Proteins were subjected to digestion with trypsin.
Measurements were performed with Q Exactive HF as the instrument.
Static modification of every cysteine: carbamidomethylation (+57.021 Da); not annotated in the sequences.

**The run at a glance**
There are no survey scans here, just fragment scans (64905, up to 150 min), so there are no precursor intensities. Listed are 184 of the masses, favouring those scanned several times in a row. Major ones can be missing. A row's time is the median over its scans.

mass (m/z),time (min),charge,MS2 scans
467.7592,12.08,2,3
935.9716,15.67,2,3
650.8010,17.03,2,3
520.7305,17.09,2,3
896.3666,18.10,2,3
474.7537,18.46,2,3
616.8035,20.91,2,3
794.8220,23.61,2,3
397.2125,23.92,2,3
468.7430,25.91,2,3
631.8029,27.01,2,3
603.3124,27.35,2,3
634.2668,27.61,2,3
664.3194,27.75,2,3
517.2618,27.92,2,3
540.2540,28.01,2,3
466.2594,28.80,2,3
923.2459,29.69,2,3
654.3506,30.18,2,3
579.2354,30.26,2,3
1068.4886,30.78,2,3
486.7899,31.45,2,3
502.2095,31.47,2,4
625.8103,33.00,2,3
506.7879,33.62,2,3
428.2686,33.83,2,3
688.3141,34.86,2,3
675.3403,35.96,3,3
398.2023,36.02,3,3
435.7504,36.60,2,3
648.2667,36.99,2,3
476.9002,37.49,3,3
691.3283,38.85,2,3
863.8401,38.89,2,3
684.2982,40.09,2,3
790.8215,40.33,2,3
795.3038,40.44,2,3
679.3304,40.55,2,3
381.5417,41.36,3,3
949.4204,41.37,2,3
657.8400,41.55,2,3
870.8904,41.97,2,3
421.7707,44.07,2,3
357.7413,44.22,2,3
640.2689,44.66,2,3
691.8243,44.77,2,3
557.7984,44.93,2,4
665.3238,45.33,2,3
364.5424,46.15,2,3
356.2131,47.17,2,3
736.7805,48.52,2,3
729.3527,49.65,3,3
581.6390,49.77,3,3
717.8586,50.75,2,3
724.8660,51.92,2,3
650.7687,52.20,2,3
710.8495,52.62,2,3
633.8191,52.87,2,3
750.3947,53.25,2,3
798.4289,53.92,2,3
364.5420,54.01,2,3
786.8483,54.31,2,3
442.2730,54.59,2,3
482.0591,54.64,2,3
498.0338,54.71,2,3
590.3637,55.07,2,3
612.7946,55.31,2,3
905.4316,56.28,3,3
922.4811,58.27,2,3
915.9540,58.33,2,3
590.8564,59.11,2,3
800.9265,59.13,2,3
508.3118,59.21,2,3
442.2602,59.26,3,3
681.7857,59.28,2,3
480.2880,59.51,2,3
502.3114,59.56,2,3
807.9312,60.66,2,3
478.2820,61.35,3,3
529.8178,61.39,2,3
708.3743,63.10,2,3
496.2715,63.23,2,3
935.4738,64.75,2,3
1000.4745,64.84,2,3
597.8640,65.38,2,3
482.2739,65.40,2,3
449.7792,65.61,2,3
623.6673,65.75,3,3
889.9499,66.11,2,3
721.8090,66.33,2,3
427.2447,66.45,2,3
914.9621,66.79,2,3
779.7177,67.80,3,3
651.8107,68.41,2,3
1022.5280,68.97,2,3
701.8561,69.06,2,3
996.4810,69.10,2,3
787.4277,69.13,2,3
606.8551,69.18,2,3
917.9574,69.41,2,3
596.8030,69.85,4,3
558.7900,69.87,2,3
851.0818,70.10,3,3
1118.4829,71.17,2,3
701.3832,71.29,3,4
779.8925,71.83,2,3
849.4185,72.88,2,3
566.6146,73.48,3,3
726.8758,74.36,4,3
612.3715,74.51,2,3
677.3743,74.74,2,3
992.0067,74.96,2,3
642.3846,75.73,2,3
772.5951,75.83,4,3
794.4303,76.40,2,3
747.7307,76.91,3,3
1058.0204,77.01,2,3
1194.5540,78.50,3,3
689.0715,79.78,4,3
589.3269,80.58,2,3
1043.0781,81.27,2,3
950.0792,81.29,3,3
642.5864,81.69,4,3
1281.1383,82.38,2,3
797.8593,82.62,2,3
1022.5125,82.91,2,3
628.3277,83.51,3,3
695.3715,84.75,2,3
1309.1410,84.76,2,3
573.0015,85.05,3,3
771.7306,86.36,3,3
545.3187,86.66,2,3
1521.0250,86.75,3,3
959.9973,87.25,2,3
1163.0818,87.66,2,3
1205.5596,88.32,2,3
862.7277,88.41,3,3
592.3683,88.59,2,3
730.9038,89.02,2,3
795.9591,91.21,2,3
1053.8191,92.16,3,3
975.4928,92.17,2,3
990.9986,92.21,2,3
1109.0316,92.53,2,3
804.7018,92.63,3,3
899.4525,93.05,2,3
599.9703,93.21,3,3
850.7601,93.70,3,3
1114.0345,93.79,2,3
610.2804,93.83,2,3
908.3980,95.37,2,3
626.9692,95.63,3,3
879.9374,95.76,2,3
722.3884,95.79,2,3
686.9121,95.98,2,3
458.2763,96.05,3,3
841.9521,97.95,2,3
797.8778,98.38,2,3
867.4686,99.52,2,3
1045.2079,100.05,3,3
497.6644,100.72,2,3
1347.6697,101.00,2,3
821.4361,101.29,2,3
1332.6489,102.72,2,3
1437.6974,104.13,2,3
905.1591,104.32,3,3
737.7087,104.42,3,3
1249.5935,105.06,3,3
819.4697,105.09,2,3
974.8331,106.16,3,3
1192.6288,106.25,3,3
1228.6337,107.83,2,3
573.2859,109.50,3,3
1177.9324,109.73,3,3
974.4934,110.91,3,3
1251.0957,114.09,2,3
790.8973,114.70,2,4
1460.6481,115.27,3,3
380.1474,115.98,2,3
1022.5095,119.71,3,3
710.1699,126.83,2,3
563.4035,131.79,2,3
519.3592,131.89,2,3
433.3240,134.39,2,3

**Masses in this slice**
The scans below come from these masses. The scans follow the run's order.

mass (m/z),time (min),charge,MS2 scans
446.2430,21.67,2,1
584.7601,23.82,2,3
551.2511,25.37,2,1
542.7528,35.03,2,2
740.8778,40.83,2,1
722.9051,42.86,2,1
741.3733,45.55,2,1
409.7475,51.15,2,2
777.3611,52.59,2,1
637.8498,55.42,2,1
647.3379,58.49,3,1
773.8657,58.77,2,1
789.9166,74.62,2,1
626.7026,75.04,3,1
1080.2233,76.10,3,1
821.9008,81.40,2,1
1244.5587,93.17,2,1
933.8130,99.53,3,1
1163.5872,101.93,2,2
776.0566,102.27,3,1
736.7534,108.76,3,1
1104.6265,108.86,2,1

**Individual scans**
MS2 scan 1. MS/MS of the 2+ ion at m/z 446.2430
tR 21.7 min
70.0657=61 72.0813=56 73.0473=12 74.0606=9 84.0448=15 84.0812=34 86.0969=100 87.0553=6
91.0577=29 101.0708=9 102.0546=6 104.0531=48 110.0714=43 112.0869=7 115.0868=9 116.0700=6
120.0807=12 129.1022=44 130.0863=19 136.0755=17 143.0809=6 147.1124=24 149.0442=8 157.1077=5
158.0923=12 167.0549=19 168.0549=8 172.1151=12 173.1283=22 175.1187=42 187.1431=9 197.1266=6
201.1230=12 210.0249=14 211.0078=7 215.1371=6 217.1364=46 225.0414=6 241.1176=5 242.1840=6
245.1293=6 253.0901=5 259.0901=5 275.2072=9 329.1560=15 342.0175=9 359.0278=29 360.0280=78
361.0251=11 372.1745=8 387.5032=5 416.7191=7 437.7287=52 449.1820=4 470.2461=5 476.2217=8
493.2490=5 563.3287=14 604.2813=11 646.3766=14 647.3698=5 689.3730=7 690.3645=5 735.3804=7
Likeliest peptide: RGDFQLR
Probability: 98%
Interpreted peaks:
  175.1187 y1
  563.3287 y4
  735.3804 y6
  329.1560 b3
  476.2217 b4
  604.2813 b5
  157.1077 y1-18
  158.0923 y1-17
  437.7287 prec-17^2
  84.0448 Imm-Q-17
  86.0969 Imm-L/I
  101.0708 Imm-Q
  112.0869 Imm-R-17
  120.0807 Imm-F

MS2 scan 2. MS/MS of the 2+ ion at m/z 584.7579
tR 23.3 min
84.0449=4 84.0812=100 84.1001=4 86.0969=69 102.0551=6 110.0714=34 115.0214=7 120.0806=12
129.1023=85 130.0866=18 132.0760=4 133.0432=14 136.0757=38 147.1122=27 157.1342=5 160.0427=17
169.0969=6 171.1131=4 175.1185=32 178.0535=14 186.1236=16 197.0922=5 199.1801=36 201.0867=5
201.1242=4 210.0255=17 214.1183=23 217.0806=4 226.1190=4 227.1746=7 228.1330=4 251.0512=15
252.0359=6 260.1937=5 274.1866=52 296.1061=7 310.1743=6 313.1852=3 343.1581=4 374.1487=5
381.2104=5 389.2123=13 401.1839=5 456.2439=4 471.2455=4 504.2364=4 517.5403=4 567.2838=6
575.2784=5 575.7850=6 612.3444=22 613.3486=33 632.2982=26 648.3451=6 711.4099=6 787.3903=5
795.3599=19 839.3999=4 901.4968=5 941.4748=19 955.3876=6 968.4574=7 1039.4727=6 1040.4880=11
Likeliest peptide: VNCYGAN(deam)DVR
Probability: 99%
Interpreted peaks:
  175.1185 y1
  274.1866 y2
  389.2123 y3
  504.2364 y4
  575.2784 y5
  632.2982 y6
  795.3599 y7
  955.3876 y8
  214.1183 b2
  374.1487 b3
  197.0922 b2-17
  186.1236 a2
  133.0432 Imm-C(cam)
  136.0757 Imm-Y

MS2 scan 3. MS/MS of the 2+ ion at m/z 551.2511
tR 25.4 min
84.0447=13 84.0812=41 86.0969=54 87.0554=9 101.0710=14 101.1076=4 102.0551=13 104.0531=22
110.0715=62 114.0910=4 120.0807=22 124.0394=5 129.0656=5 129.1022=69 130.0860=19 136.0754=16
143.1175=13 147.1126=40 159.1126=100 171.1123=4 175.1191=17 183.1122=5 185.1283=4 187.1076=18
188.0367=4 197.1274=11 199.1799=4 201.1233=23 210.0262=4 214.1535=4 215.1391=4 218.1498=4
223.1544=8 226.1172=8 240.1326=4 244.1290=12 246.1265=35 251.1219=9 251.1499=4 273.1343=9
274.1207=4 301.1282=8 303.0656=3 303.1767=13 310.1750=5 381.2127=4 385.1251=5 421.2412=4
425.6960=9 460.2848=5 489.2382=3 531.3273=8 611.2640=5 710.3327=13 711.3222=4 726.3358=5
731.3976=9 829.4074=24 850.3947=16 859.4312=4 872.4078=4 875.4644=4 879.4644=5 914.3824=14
Likeliest peptide: SVGM(ox)VDDAYK isolated at M+1
Probability: 99%
Interpreted peaks:
  147.1126 y1
  310.1750 y2
  381.2127 y3
  611.2640 y5
  710.3327 y6
  914.3824 y8
  187.1076 b2
  244.1290 b3
  129.1022 y1-18
  130.0860 y1-17
  850.3947 y8-64
  226.1172 b3-18
  159.1126 a2
  84.0812 Imm-K-17
  101.1076 Imm-K
  104.0531 Imm-M
  136.0754 Imm-Y

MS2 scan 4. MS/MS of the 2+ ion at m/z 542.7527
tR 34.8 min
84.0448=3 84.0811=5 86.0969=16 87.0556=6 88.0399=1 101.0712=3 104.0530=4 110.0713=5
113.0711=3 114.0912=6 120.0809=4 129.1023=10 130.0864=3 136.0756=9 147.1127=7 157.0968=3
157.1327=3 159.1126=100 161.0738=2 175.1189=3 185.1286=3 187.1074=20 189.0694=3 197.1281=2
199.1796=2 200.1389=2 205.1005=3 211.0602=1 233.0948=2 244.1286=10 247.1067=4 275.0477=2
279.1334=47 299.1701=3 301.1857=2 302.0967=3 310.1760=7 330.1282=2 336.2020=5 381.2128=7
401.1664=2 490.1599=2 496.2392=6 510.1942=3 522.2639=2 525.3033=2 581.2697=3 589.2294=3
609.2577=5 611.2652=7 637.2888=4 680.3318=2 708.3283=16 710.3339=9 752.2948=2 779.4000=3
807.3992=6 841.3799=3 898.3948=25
Likeliest peptide: SVGMVDDAYK
Probability: 99%
Interpreted peaks:
  147.1127 y1
  310.1760 y2
  381.2128 y3
  496.2392 y4
  611.2652 y5
  710.3339 y6
  841.3799 y7
  898.3948 y8
  187.1074 b2
  244.1286 b3
  129.1023 y1-18
  130.0864 y1-17
  159.1126 a2
  157.0968 internal-VG
  161.0738 internal-GM-28
  189.0694 internal-GM
  302.0967 internal-DDA
  330.1282 internal-VDD
  401.1664 internal-VDDA
  84.0811 Imm-K-17
  88.0399 Imm-D
  104.0530 Imm-M
  136.0756 Imm-Y

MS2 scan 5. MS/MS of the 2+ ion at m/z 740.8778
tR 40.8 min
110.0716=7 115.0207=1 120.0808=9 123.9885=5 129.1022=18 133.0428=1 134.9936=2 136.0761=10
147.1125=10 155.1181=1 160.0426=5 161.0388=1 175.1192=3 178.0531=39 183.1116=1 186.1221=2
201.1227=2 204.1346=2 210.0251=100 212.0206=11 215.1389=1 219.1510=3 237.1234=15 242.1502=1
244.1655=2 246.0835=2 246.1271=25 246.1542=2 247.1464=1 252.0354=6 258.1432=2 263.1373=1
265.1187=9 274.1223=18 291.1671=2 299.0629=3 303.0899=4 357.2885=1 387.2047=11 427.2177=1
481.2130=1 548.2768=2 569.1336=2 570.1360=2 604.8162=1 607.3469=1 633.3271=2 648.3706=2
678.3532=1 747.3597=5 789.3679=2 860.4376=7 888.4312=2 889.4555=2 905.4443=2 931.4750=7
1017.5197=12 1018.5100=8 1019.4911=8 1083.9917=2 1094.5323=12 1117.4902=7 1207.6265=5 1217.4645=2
Likeliest peptide: CLLYAINGGKDEK
Probability: 99%
Interpreted peaks:
  147.1125 y1
  633.3271 y6
  747.3597 y7
  860.4376 y8
  931.4750 y9
  1094.5323 y10
  1207.6265 y11
  274.1223 b2
  387.2047 b3
  905.4443 b8
  129.1022 y1-18
  258.1432 y2-18
  888.4312 b8-17
  133.0428 a1
  246.1271 a2
  136.0761 Imm-Y

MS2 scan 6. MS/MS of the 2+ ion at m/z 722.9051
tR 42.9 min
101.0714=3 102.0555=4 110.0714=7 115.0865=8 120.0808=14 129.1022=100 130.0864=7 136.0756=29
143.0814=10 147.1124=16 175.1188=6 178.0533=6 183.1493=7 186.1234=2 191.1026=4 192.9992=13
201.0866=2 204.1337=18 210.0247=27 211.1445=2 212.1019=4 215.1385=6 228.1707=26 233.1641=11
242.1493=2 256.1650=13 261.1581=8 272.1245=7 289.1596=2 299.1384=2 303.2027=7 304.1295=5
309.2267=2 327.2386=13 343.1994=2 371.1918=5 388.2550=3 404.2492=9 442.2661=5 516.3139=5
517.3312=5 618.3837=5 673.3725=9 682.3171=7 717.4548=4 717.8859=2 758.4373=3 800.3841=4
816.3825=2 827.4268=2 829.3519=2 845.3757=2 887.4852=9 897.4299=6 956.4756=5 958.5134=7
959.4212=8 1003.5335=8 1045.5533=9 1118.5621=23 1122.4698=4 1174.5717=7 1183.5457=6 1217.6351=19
Likeliest peptide: VKVN(deam)GNDVTLTVGK
Probability: 99%
Interpreted peaks:
  147.1124 y1
  204.1337 y2
  303.2027 y3
  404.2492 y4
  517.3312 y5
  618.3837 y6
  717.4548 y7
  1003.5335 y10
  1118.5621 y11
  1217.6351 y12
  673.3725 y13^2
  228.1707 b2
  327.2386 b3
  442.2661 b4
  827.4268 b8
  129.1022 y1-18
  130.0864 y1-17
  186.1234 y2-18
  211.1445 b2-17
  309.2267 b3-18
  272.1245 internal-VN(deam)G
  343.1994 internal-KVN(deam)

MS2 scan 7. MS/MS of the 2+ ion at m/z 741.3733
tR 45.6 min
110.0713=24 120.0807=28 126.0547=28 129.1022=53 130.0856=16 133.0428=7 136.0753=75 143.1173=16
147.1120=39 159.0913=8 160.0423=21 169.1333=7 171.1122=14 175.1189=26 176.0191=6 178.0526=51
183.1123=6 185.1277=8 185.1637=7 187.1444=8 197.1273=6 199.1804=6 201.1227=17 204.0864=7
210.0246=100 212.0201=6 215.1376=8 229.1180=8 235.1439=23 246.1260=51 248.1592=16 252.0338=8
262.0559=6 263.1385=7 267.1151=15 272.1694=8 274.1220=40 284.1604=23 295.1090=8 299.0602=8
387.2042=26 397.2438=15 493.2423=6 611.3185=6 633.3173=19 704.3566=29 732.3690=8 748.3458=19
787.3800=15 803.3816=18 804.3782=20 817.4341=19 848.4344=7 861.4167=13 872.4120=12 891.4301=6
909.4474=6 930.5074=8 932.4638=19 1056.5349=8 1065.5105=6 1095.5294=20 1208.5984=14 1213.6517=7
Relative to scan 5, the neutral mass is about 0.99 Da heavier. The peaks in common include scan 5's b2, b3, y1 and y6. Shifted by that mass: scan 5's y7 to 748.3458, y8 to 861.4167, y9 to 932.4638, y10 to 1095.5294, y11 to 1208.5984.
Likeliest peptide: CLLYAIN(deam)GGKDEK
Probability: 99%
Interpreted peaks:
  147.1120 y1
  633.3173 y6
  748.3458 y7
  861.4167 y8
  932.4638 y9
  1095.5294 y10
  1208.5984 y11
  274.1220 b2
  387.2042 b3
  129.1022 y1-18
  130.0856 y1-17
  133.0428 a1
  246.1260 a2
  732.3690 prec-18^2
  136.0753 Imm-Y

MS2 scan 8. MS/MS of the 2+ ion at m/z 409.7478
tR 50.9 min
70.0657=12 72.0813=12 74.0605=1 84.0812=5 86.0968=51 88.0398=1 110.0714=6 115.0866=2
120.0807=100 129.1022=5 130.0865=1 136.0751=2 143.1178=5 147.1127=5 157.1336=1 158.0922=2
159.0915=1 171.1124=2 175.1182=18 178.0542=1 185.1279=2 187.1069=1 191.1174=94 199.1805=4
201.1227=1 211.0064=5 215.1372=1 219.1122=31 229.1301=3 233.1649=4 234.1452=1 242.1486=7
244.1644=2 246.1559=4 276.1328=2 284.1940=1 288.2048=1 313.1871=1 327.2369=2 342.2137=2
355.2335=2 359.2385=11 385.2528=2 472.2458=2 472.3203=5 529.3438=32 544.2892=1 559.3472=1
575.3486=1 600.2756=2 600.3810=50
Likeliest peptide: AFAGLLAR
Probability: 99%
Interpreted peaks:
  175.1182 y1
  246.1559 y2
  359.2385 y3
  472.3203 y4
  529.3438 y5
  600.3810 y6
  219.1122 b2
  158.0922 y1-17
  229.1301 y2-17
  342.2137 y3-17
  191.1174 a2
  143.1178 internal-GL-28
  157.1336 internal-LA-28
  171.1124 internal-GL
  185.1279 internal-LA
  242.1486 internal-AGL
  276.1328 internal-FAG
  284.1940 internal-GLL
  355.2335 internal-AGLL
  86.0968 Imm-L/I
  120.0807 Imm-F

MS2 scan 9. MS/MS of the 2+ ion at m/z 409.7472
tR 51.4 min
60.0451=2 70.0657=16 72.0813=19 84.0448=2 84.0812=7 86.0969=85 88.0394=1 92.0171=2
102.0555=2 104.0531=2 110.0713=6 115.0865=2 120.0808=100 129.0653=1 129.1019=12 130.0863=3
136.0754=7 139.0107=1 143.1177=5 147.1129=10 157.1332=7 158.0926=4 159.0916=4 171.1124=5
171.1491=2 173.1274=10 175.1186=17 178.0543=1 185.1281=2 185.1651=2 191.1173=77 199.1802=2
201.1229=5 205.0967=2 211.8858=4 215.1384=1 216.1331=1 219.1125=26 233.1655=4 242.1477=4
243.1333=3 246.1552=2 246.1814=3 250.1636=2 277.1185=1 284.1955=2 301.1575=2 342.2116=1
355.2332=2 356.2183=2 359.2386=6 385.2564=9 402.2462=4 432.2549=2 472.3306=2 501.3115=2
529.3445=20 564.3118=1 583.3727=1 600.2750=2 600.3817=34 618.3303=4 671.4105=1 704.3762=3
Same precursor as scan 8. Recurring here: that scan's b2, y1, y2, y3, y5 and y6.
Likeliest peptide: AFAGLLAR
Probability: 99%
Interpreted peaks:
  175.1186 y1
  246.1552 y2
  359.2386 y3
  529.3445 y5
  600.3817 y6
  219.1125 b2
  158.0926 y1-17
  342.2116 y3-17
  191.1173 a2
  129.0653 internal-AG
  143.1177 internal-GL-28
  157.1332 internal-LA-28
  171.1124 internal-GL
  185.1281 internal-LA
  242.1477 internal-AGL
  284.1955 internal-GLL
  355.2332 internal-AGLL
  86.0969 Imm-L/I
  120.0808 Imm-F

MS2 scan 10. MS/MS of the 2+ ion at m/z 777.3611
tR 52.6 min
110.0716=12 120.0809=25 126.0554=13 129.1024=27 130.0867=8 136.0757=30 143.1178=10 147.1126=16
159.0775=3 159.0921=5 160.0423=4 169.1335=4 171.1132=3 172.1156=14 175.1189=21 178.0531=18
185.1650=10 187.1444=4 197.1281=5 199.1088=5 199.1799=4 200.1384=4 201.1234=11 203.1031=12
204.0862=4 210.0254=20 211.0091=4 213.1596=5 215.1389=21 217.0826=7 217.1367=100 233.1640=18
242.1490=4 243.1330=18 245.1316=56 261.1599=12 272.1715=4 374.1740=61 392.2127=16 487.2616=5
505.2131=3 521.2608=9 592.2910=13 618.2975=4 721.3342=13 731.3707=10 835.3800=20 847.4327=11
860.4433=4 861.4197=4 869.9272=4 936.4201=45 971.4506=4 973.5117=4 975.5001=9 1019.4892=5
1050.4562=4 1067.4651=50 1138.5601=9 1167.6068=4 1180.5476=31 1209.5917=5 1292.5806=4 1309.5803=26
Likeliest peptide: MLEIMTNEAESSAK
Probability: 99%
Interpreted peaks:
  147.1126 y1
  392.2127 y4
  521.2608 y5
  592.2910 y6
  721.3342 y7
  835.3800 y8
  936.4201 y9
  1067.4651 y10
  1180.5476 y11
  1309.5803 y12
  245.1316 b2
  374.1740 b3
  487.2616 b4
  618.2975 b5
  129.1024 y1-18
  130.0867 y1-17
  200.1384 y2-18
  201.1234 y2-17
  217.1367 a2
  159.0775 internal-SA
  215.1389 internal-LE-28
  217.0826 internal-ES
  243.1330 internal-LE

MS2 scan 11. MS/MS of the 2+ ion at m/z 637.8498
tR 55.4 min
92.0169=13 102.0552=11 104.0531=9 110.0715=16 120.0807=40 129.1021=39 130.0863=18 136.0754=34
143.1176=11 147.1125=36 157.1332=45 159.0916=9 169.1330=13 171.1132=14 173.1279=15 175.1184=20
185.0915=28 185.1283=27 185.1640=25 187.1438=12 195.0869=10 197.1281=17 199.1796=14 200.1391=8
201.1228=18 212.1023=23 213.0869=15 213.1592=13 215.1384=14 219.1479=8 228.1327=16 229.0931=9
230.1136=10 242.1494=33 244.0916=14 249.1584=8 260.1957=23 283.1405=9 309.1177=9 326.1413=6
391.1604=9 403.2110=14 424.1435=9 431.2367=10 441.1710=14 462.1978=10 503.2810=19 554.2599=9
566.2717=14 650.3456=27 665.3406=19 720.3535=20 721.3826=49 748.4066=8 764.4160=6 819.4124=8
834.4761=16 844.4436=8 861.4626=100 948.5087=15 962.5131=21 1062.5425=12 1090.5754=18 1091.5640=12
Likeliest peptide: ALGATPVVYPMR
Probability: 99%
Interpreted peaks:
  175.1184 y1
  403.2110 y3
  566.2717 y4
  665.3406 y5
  764.4160 y6
  861.4626 y7
  431.2367 y7^2
  962.5131 y8
  1090.5754 y10
  185.1283 b2
  242.1494 b3
  844.4436 y7-17
  157.1332 a2
  212.1023 internal-GAT-18
  230.1136 internal-GAT
  104.0531 Imm-M
  136.0754 Imm-Y
Probable second peptide in the scan: DPNNLAFNEIK, 2+, precursor 637.82. Ions: y1 147.1125, b2 213.0869, y2 260.1957, b4 441.1710, y4 503.2810, b5 554.2599, y5 650.3456, y6 721.3826, y7 834.4761, y8 948.5087

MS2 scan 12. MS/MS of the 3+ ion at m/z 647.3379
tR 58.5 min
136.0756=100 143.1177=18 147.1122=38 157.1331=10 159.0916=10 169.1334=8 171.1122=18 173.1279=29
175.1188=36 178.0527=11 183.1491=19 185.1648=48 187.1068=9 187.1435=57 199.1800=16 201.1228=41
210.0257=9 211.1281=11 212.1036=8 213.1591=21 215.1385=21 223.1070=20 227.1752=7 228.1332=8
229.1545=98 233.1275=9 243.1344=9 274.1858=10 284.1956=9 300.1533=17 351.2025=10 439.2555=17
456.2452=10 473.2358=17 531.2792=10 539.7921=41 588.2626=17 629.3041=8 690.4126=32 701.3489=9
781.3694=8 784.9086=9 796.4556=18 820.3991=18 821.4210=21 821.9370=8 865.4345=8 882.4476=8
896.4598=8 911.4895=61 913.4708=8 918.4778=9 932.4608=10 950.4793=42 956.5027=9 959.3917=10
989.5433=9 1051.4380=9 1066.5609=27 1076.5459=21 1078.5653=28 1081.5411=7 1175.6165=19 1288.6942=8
Likeliest peptide: LSVYHAQTQPLIDYYK isolated at M+1
Probability: 99%
Interpreted peaks:
  147.1122 y1
  473.2358 y3
  588.2626 y4
  701.3489 y5
  911.4895 y7
  456.2452 y7^2
  820.3991 y13^2
  913.4708 y15^2
  201.1228 b2
  882.4476 b8-18
  173.1279 a2
  439.2555 internal-PLID
  136.0756 Imm-Y

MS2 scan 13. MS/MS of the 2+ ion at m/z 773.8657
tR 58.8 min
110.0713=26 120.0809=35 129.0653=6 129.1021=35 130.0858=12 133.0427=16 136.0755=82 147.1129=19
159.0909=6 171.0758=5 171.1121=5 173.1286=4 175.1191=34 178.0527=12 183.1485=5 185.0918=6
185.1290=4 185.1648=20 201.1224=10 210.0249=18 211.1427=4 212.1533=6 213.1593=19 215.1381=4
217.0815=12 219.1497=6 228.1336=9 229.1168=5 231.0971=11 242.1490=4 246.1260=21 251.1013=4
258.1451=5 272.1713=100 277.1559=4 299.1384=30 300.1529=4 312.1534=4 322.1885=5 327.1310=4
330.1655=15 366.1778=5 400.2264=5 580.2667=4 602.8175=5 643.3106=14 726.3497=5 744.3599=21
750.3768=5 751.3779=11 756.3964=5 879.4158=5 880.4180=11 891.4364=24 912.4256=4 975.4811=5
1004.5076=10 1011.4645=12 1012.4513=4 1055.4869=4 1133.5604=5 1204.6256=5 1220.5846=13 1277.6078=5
Likeliest peptide: YYSELFTGAQDPR
Probability: 99%
Interpreted peaks:
  175.1191 y1
  272.1713 y2
  643.3106 y6
  744.3599 y7
  891.4364 y8
  1004.5076 y9
  1133.5604 y10
  1220.5846 y11
  327.1310 b2
  726.3497 y7-18
  299.1384 a2
  129.0653 internal-GA
  217.0815 internal-SE
  251.1013 internal-YS
  312.1534 internal-SEL-18
  330.1655 internal-SEL
  120.0809 Imm-F
  136.0755 Imm-Y

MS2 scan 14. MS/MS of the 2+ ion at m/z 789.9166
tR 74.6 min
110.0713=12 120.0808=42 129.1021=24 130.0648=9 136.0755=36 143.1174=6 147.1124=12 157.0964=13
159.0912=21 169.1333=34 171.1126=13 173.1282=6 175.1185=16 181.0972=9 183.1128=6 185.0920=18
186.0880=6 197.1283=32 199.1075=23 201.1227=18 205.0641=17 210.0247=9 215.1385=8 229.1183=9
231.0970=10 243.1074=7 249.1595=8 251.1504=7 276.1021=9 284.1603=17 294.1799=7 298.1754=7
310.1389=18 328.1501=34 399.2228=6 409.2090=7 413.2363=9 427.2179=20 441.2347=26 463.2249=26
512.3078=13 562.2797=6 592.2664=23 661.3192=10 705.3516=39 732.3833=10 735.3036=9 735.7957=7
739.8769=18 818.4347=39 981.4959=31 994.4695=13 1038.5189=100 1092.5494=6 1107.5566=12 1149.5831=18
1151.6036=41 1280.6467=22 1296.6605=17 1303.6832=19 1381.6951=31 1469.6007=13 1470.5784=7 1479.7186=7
Likeliest peptide: VPTELGYLLESNSR isolated at M+1
Probability: 99%
Interpreted peaks:
  175.1185 y1
  463.2249 y4
  592.2664 y5
  705.3516 y6
  818.4347 y7
  981.4959 y8
  1038.5189 y9
  1151.6036 y10
  1280.6467 y11
  1381.6951 y12
  739.8769 y13^2
  197.1283 b2
  298.1754 b3
  427.2179 b4
  409.2090 b4-18
  169.1333 a2
  399.2228 a4
  143.1174 internal-LG-28
  171.1126 internal-LG
  181.0972 internal-PT-18
  199.1075 internal-PT
  231.0970 internal-TE
  310.1389 internal-PTE-18
  328.1501 internal-PTE
  441.2347 internal-PTEL
  661.3192 internal-PTELGY
  136.0755 Imm-Y

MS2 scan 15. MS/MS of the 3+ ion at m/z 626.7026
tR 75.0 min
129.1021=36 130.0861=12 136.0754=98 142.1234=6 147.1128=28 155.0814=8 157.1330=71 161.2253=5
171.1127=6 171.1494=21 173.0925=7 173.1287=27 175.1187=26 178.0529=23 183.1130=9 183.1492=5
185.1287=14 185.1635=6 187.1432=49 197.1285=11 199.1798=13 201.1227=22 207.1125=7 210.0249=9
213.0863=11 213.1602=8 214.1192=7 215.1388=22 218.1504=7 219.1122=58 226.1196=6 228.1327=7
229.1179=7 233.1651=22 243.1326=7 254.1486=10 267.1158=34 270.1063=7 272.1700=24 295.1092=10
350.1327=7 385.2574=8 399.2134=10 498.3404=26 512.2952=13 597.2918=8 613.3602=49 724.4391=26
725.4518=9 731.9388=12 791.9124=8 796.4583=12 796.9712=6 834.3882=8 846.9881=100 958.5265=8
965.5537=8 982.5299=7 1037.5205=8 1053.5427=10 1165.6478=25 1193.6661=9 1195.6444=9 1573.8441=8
Likeliest peptide: AITEIRPLAAEVDIIPR isolated at M+1
Probability: 99%
Interpreted peaks:
  175.1187 y1
  272.1700 y2
  385.2574 y3
  498.3404 y4
  613.3602 y5
  1193.6661 y11
  731.9388 y13^2
  796.4583 y14^2
  846.9881 y15^2
  185.1287 b2
  1165.6478 b11
  965.5537 y9-18
  157.1330 a2

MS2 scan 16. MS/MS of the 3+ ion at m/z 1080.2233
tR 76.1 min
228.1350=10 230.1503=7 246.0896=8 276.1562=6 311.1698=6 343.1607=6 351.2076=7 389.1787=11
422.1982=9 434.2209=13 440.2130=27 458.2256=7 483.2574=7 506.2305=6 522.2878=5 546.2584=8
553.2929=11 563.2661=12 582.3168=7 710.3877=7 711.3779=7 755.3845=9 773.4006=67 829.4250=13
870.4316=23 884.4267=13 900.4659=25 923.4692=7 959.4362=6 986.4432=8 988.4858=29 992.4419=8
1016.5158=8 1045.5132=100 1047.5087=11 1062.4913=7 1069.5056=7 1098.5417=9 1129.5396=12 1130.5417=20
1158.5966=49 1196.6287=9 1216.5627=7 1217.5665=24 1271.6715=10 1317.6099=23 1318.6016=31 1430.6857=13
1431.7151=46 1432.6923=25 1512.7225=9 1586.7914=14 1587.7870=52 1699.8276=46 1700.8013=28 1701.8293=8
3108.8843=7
Likeliest peptide: EQQTKPAST(fo)VVEGENLDLLIGSQPLEGTEK
Probability: 25%
Other possibilities: EQQTKPAS(fo)TVVEGENLDLLIGSQPLEGTEK (5%); EQQT(fo)KPASTVVEGENLDLLIGSQPLEGTEK (5%); something unlisted (65%)
The doubt is over which residue is modified.
Interpreted peaks for the leading candidate:
  276.1562 y2
  434.2209 y4
  563.2661 y5
  773.4006 y7
  988.4858 y9
  1045.5132 y10
  1158.5966 y11
  1271.6715 y12
  870.4316 b8
  1098.5417 b10
  1512.7225 b14
  1431.7151 b27^2
  755.3845 y7-18
  884.4267 y8-17
  228.1350 internal-NL
  230.1503 internal-TK
  343.1607 internal-NLD

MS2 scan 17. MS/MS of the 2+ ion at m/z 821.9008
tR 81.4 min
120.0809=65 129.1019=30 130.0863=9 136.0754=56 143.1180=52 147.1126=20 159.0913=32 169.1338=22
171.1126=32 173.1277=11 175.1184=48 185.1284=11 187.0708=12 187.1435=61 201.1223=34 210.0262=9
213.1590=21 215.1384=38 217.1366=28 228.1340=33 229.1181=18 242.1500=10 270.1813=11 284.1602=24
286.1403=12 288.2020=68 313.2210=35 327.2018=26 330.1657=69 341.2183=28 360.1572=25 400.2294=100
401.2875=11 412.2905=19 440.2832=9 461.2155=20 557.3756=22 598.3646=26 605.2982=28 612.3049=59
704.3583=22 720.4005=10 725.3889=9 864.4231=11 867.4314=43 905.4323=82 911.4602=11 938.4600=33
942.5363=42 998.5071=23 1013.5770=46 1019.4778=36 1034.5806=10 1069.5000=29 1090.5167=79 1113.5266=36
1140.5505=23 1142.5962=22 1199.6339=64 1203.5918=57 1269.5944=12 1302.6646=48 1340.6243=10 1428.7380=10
Likeliest peptide: LMDAVDSWIPDPQR
Probability: 99%
Interpreted peaks:
  175.1184 y1
  400.2294 y3
  612.3049 y5
  725.3889 y6
  911.4602 y7
  998.5071 y8
  1113.5266 y9
  360.1572 b3
  1340.6243 b12
  217.1366 a2
  159.0913 Imm-W

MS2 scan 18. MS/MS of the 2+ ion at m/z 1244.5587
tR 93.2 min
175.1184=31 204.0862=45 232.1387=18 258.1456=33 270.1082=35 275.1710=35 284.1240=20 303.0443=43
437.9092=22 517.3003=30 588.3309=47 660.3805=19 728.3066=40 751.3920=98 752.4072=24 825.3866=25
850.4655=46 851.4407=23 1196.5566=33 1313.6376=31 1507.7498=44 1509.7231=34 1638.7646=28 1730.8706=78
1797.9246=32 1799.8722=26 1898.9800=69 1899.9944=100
Likeliest peptide: AYGPDGCQMTDDAAAIVYAEIQK isolated at M+1
Probability: 70%
Other possibilities: AYGPDGCQ(deam)MTDDAAAIVYAEIQK (15%)
Deamidation and a 13C precursor both add about 1 Da.
Interpreted peaks for the leading candidate:
  275.1710 y2
  517.3003 y4
  588.3309 y5
  751.3920 y6
  850.4655 y7
  1507.7498 y14
  258.1456 y2-17
  270.1082 internal-GPD

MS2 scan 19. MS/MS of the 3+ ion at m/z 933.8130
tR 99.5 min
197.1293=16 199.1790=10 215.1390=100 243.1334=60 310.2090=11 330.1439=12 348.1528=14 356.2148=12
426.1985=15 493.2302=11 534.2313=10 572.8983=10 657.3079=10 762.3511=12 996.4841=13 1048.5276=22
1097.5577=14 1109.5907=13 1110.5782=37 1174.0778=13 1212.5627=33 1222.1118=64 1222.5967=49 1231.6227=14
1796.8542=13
Likeliest peptide: EIIPSYWIDLDKIDTFSDTNTAIK isolated at M+1
Probability: 90%
Interpreted peaks:
  996.4841 y9
  1097.5577 y10
  1212.5627 y11
  1048.5276 y18^2
  1222.1118 y21^2
  243.1334 b2
  356.2148 b3
  215.1390 a2
  330.1439 internal-PSY-18
  348.1528 internal-PSY
  534.2313 internal-PSYW

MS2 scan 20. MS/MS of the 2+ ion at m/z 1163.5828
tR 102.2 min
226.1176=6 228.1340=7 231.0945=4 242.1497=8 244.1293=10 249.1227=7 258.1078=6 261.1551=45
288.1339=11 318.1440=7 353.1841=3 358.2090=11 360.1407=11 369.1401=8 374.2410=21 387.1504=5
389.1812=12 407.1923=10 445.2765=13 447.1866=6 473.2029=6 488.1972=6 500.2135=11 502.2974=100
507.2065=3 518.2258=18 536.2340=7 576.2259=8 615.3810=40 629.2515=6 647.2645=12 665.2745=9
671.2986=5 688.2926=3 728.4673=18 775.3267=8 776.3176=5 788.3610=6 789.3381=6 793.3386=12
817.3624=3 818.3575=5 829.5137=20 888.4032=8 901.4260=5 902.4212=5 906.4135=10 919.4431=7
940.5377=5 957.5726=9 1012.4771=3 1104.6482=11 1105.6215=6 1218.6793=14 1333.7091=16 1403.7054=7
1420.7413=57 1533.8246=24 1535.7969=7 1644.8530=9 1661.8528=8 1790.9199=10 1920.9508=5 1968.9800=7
Likeliest peptide: ASFTEEQLSDNFQTLIGAINK
Probability: 99%
Interpreted peaks:
  261.1551 y2
  374.2410 y3
  445.2765 y4
  502.2974 y5
  615.3810 y6
  728.4673 y7
  829.5137 y8
  957.5726 y9
  1104.6482 y10
  1218.6793 y11
  1333.7091 y12
  1420.7413 y13
  1533.8246 y14
  1790.9199 y16
  407.1923 b4
  536.2340 b5
  665.2745 b6
  793.3386 b7
  906.4135 b8
  244.1293 y2-17
  940.5377 y9-17
  1403.7054 y13-17
  1644.8530 y15-17
  288.1339 b3-18
  389.1812 b4-18
  518.2258 b5-18
  647.2645 b6-18
  775.3267 b7-18
  888.4032 b8-18
  228.1340 internal-IN
  242.1497 internal-QL
  249.1227 internal-FT
  258.1078 internal-EQ
  360.1407 internal-TEE
  369.1401 internal-EEQ-18
  387.1504 internal-EEQ
  488.1972 internal-TEEQ
  507.2065 internal-FTEE

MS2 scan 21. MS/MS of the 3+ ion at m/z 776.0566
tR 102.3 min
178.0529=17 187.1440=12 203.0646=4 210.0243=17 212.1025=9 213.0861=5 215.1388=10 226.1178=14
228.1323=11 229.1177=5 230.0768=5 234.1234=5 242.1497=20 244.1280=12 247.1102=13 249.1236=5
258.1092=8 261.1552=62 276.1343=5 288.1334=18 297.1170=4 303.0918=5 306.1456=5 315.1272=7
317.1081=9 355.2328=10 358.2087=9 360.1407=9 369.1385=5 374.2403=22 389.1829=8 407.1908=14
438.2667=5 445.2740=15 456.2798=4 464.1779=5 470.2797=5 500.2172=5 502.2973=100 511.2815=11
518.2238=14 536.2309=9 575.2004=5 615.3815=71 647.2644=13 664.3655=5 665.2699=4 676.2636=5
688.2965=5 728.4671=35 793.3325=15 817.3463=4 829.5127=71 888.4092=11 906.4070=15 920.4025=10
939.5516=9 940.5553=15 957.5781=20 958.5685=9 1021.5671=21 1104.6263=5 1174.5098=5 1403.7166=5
The same neutral mass as scan 20, in a different charge state and at about the same time. Recurring here: that scan's y3, y4, y5, y6, y7, y8, y9 and y10.
Likeliest peptide: ASFTEEQLSDNFQTLIGAINK
Probability: 99%
Interpreted peaks:
  261.1552 y2
  374.2403 y3
  445.2740 y4
  502.2973 y5
  615.3815 y6
  728.4671 y7
  829.5127 y8
  957.5781 y9
  1104.6263 y10
  306.1456 b3
  407.1908 b4
  536.2309 b5
  665.2699 b6
  793.3325 b7
  906.4070 b8
  244.1280 y2-17
  939.5516 y9-18
  940.5553 y9-17
  470.2797 y9-18^2
  1403.7166 y13-17
  288.1334 b3-18
  389.1829 b4-18
  518.2238 b5-18
  647.2644 b6-18
  888.4092 b8-18
  187.1440 internal-TL-28
  203.0646 internal-SD
  215.1388 internal-TL
  228.1323 internal-IN
  230.0768 internal-DN
  242.1497 internal-QL
  249.1236 internal-FT
  258.1092 internal-EQ
  276.1343 internal-FQ
  317.1081 internal-SDN
  355.2328 internal-LIGA
  360.1407 internal-TEE
  456.2798 internal-QTLI
  464.1779 internal-SDNF

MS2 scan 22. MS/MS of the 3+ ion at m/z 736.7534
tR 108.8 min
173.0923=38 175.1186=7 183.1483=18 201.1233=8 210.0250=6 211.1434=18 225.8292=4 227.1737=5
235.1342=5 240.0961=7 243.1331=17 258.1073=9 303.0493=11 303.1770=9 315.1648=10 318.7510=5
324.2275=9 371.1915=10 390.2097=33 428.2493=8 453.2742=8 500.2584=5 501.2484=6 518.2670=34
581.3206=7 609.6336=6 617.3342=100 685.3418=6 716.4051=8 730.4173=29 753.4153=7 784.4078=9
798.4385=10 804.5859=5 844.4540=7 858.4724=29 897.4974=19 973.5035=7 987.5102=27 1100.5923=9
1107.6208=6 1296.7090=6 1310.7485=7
Likeliest peptide: LSNIQEVLPLLEQIVQSGAR isolated at M+1
Probability: 99%
Interpreted peaks:
  175.1186 y1
  303.1770 y3
  390.2097 y4
  518.2670 y5
  617.3342 y6
  730.4173 y7
  858.4724 y8
  987.5102 y9
  1100.5923 y10
  1310.7485 y12
  201.1233 b2
  315.1648 b3
  428.2493 b4
  685.3418 b6
  784.4078 b7
  897.4974 b8
  1107.6208 b10
  500.2584 y5-18
  501.2484 y5-17
  183.1483 internal-LP-28
  211.1434 internal-LP
  227.1737 internal-LL
  240.0961 internal-QE-18
  243.1331 internal-LE
  258.1073 internal-QE
  324.2275 internal-LPL
  371.1915 internal-IQE

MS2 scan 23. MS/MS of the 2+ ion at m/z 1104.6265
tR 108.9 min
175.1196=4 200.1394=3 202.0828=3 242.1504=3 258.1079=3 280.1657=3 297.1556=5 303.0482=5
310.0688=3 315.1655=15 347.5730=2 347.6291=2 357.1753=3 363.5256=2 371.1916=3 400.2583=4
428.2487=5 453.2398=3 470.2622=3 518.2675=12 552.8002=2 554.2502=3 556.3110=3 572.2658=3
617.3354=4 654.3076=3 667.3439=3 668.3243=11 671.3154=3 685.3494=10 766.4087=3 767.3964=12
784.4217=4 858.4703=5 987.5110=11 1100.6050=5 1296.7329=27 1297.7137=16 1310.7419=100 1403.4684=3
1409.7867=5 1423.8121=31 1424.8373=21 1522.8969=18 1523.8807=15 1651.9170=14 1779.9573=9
Likeliest peptide: LSNIQEVLPLLEQIVQSGAR isolated at M+1
Probability: 99%
Interpreted peaks:
  175.1196 y1
  518.2675 y5
  617.3354 y6
  858.4703 y8
  987.5110 y9
  1100.6050 y10
  1310.7419 y12
  1423.8121 y13
  1522.8969 y14
  1651.9170 y15
  315.1655 b3
  428.2487 b4
  556.3110 b5
  685.3494 b6
  784.4217 b7
  297.1556 b3-18
  667.3439 b6-18
  668.3243 b6-17
  766.4087 b7-18
  767.3964 b7-17
  202.0828 internal-SN
  242.1504 internal-IQ
  258.1079 internal-QE
  357.1753 internal-QEV
  371.1916 internal-IQE
  470.2622 internal-IQEV

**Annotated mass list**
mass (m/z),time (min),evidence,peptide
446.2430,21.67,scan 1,RGDFQLR
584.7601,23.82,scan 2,VNCYGAN(deam)DVR
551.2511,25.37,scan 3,SVGM(ox)VDDAYK isolated at M+1
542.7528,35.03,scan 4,SVGMVDDAYK
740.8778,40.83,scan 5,CLLYAINGGKDEK
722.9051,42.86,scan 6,VKVN(deam)GNDVTLTVGK
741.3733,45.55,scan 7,CLLYAIN(deam)GGKDEK
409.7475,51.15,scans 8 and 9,AFAGLLAR
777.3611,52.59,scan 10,MLEIMTNEAESSAK
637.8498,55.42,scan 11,ALGATPVVYPMR
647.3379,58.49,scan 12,LSVYHAQTQPLIDYYK isolated at M+1
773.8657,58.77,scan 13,YYSELFTGAQDPR
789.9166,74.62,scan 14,VPTELGYLLESNSR isolated at M+1
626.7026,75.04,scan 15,AITEIRPLAAEVDIIPR isolated at M+1
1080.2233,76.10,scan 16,EQQTKPAST(fo)VVEGENLDLLIGSQPLEGTEK (only a guess)
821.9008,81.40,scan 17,LMDAVDSWIPDPQR
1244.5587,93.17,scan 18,AYGPDGCQMTDDAAAIVYAEIQK isolated at M+1 (uncertain)
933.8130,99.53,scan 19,EIIPSYWIDLDKIDTFSDTNTAIK isolated at M+1
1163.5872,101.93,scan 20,ASFTEEQLSDNFQTLIGAINK
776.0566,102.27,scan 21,ASFTEEQLSDNFQTLIGAINK
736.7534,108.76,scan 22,LSNIQEVLPLLEQIVQSGAR isolated at M+1
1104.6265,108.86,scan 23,LSNIQEVLPLLEQIVQSGAR isolated at M+1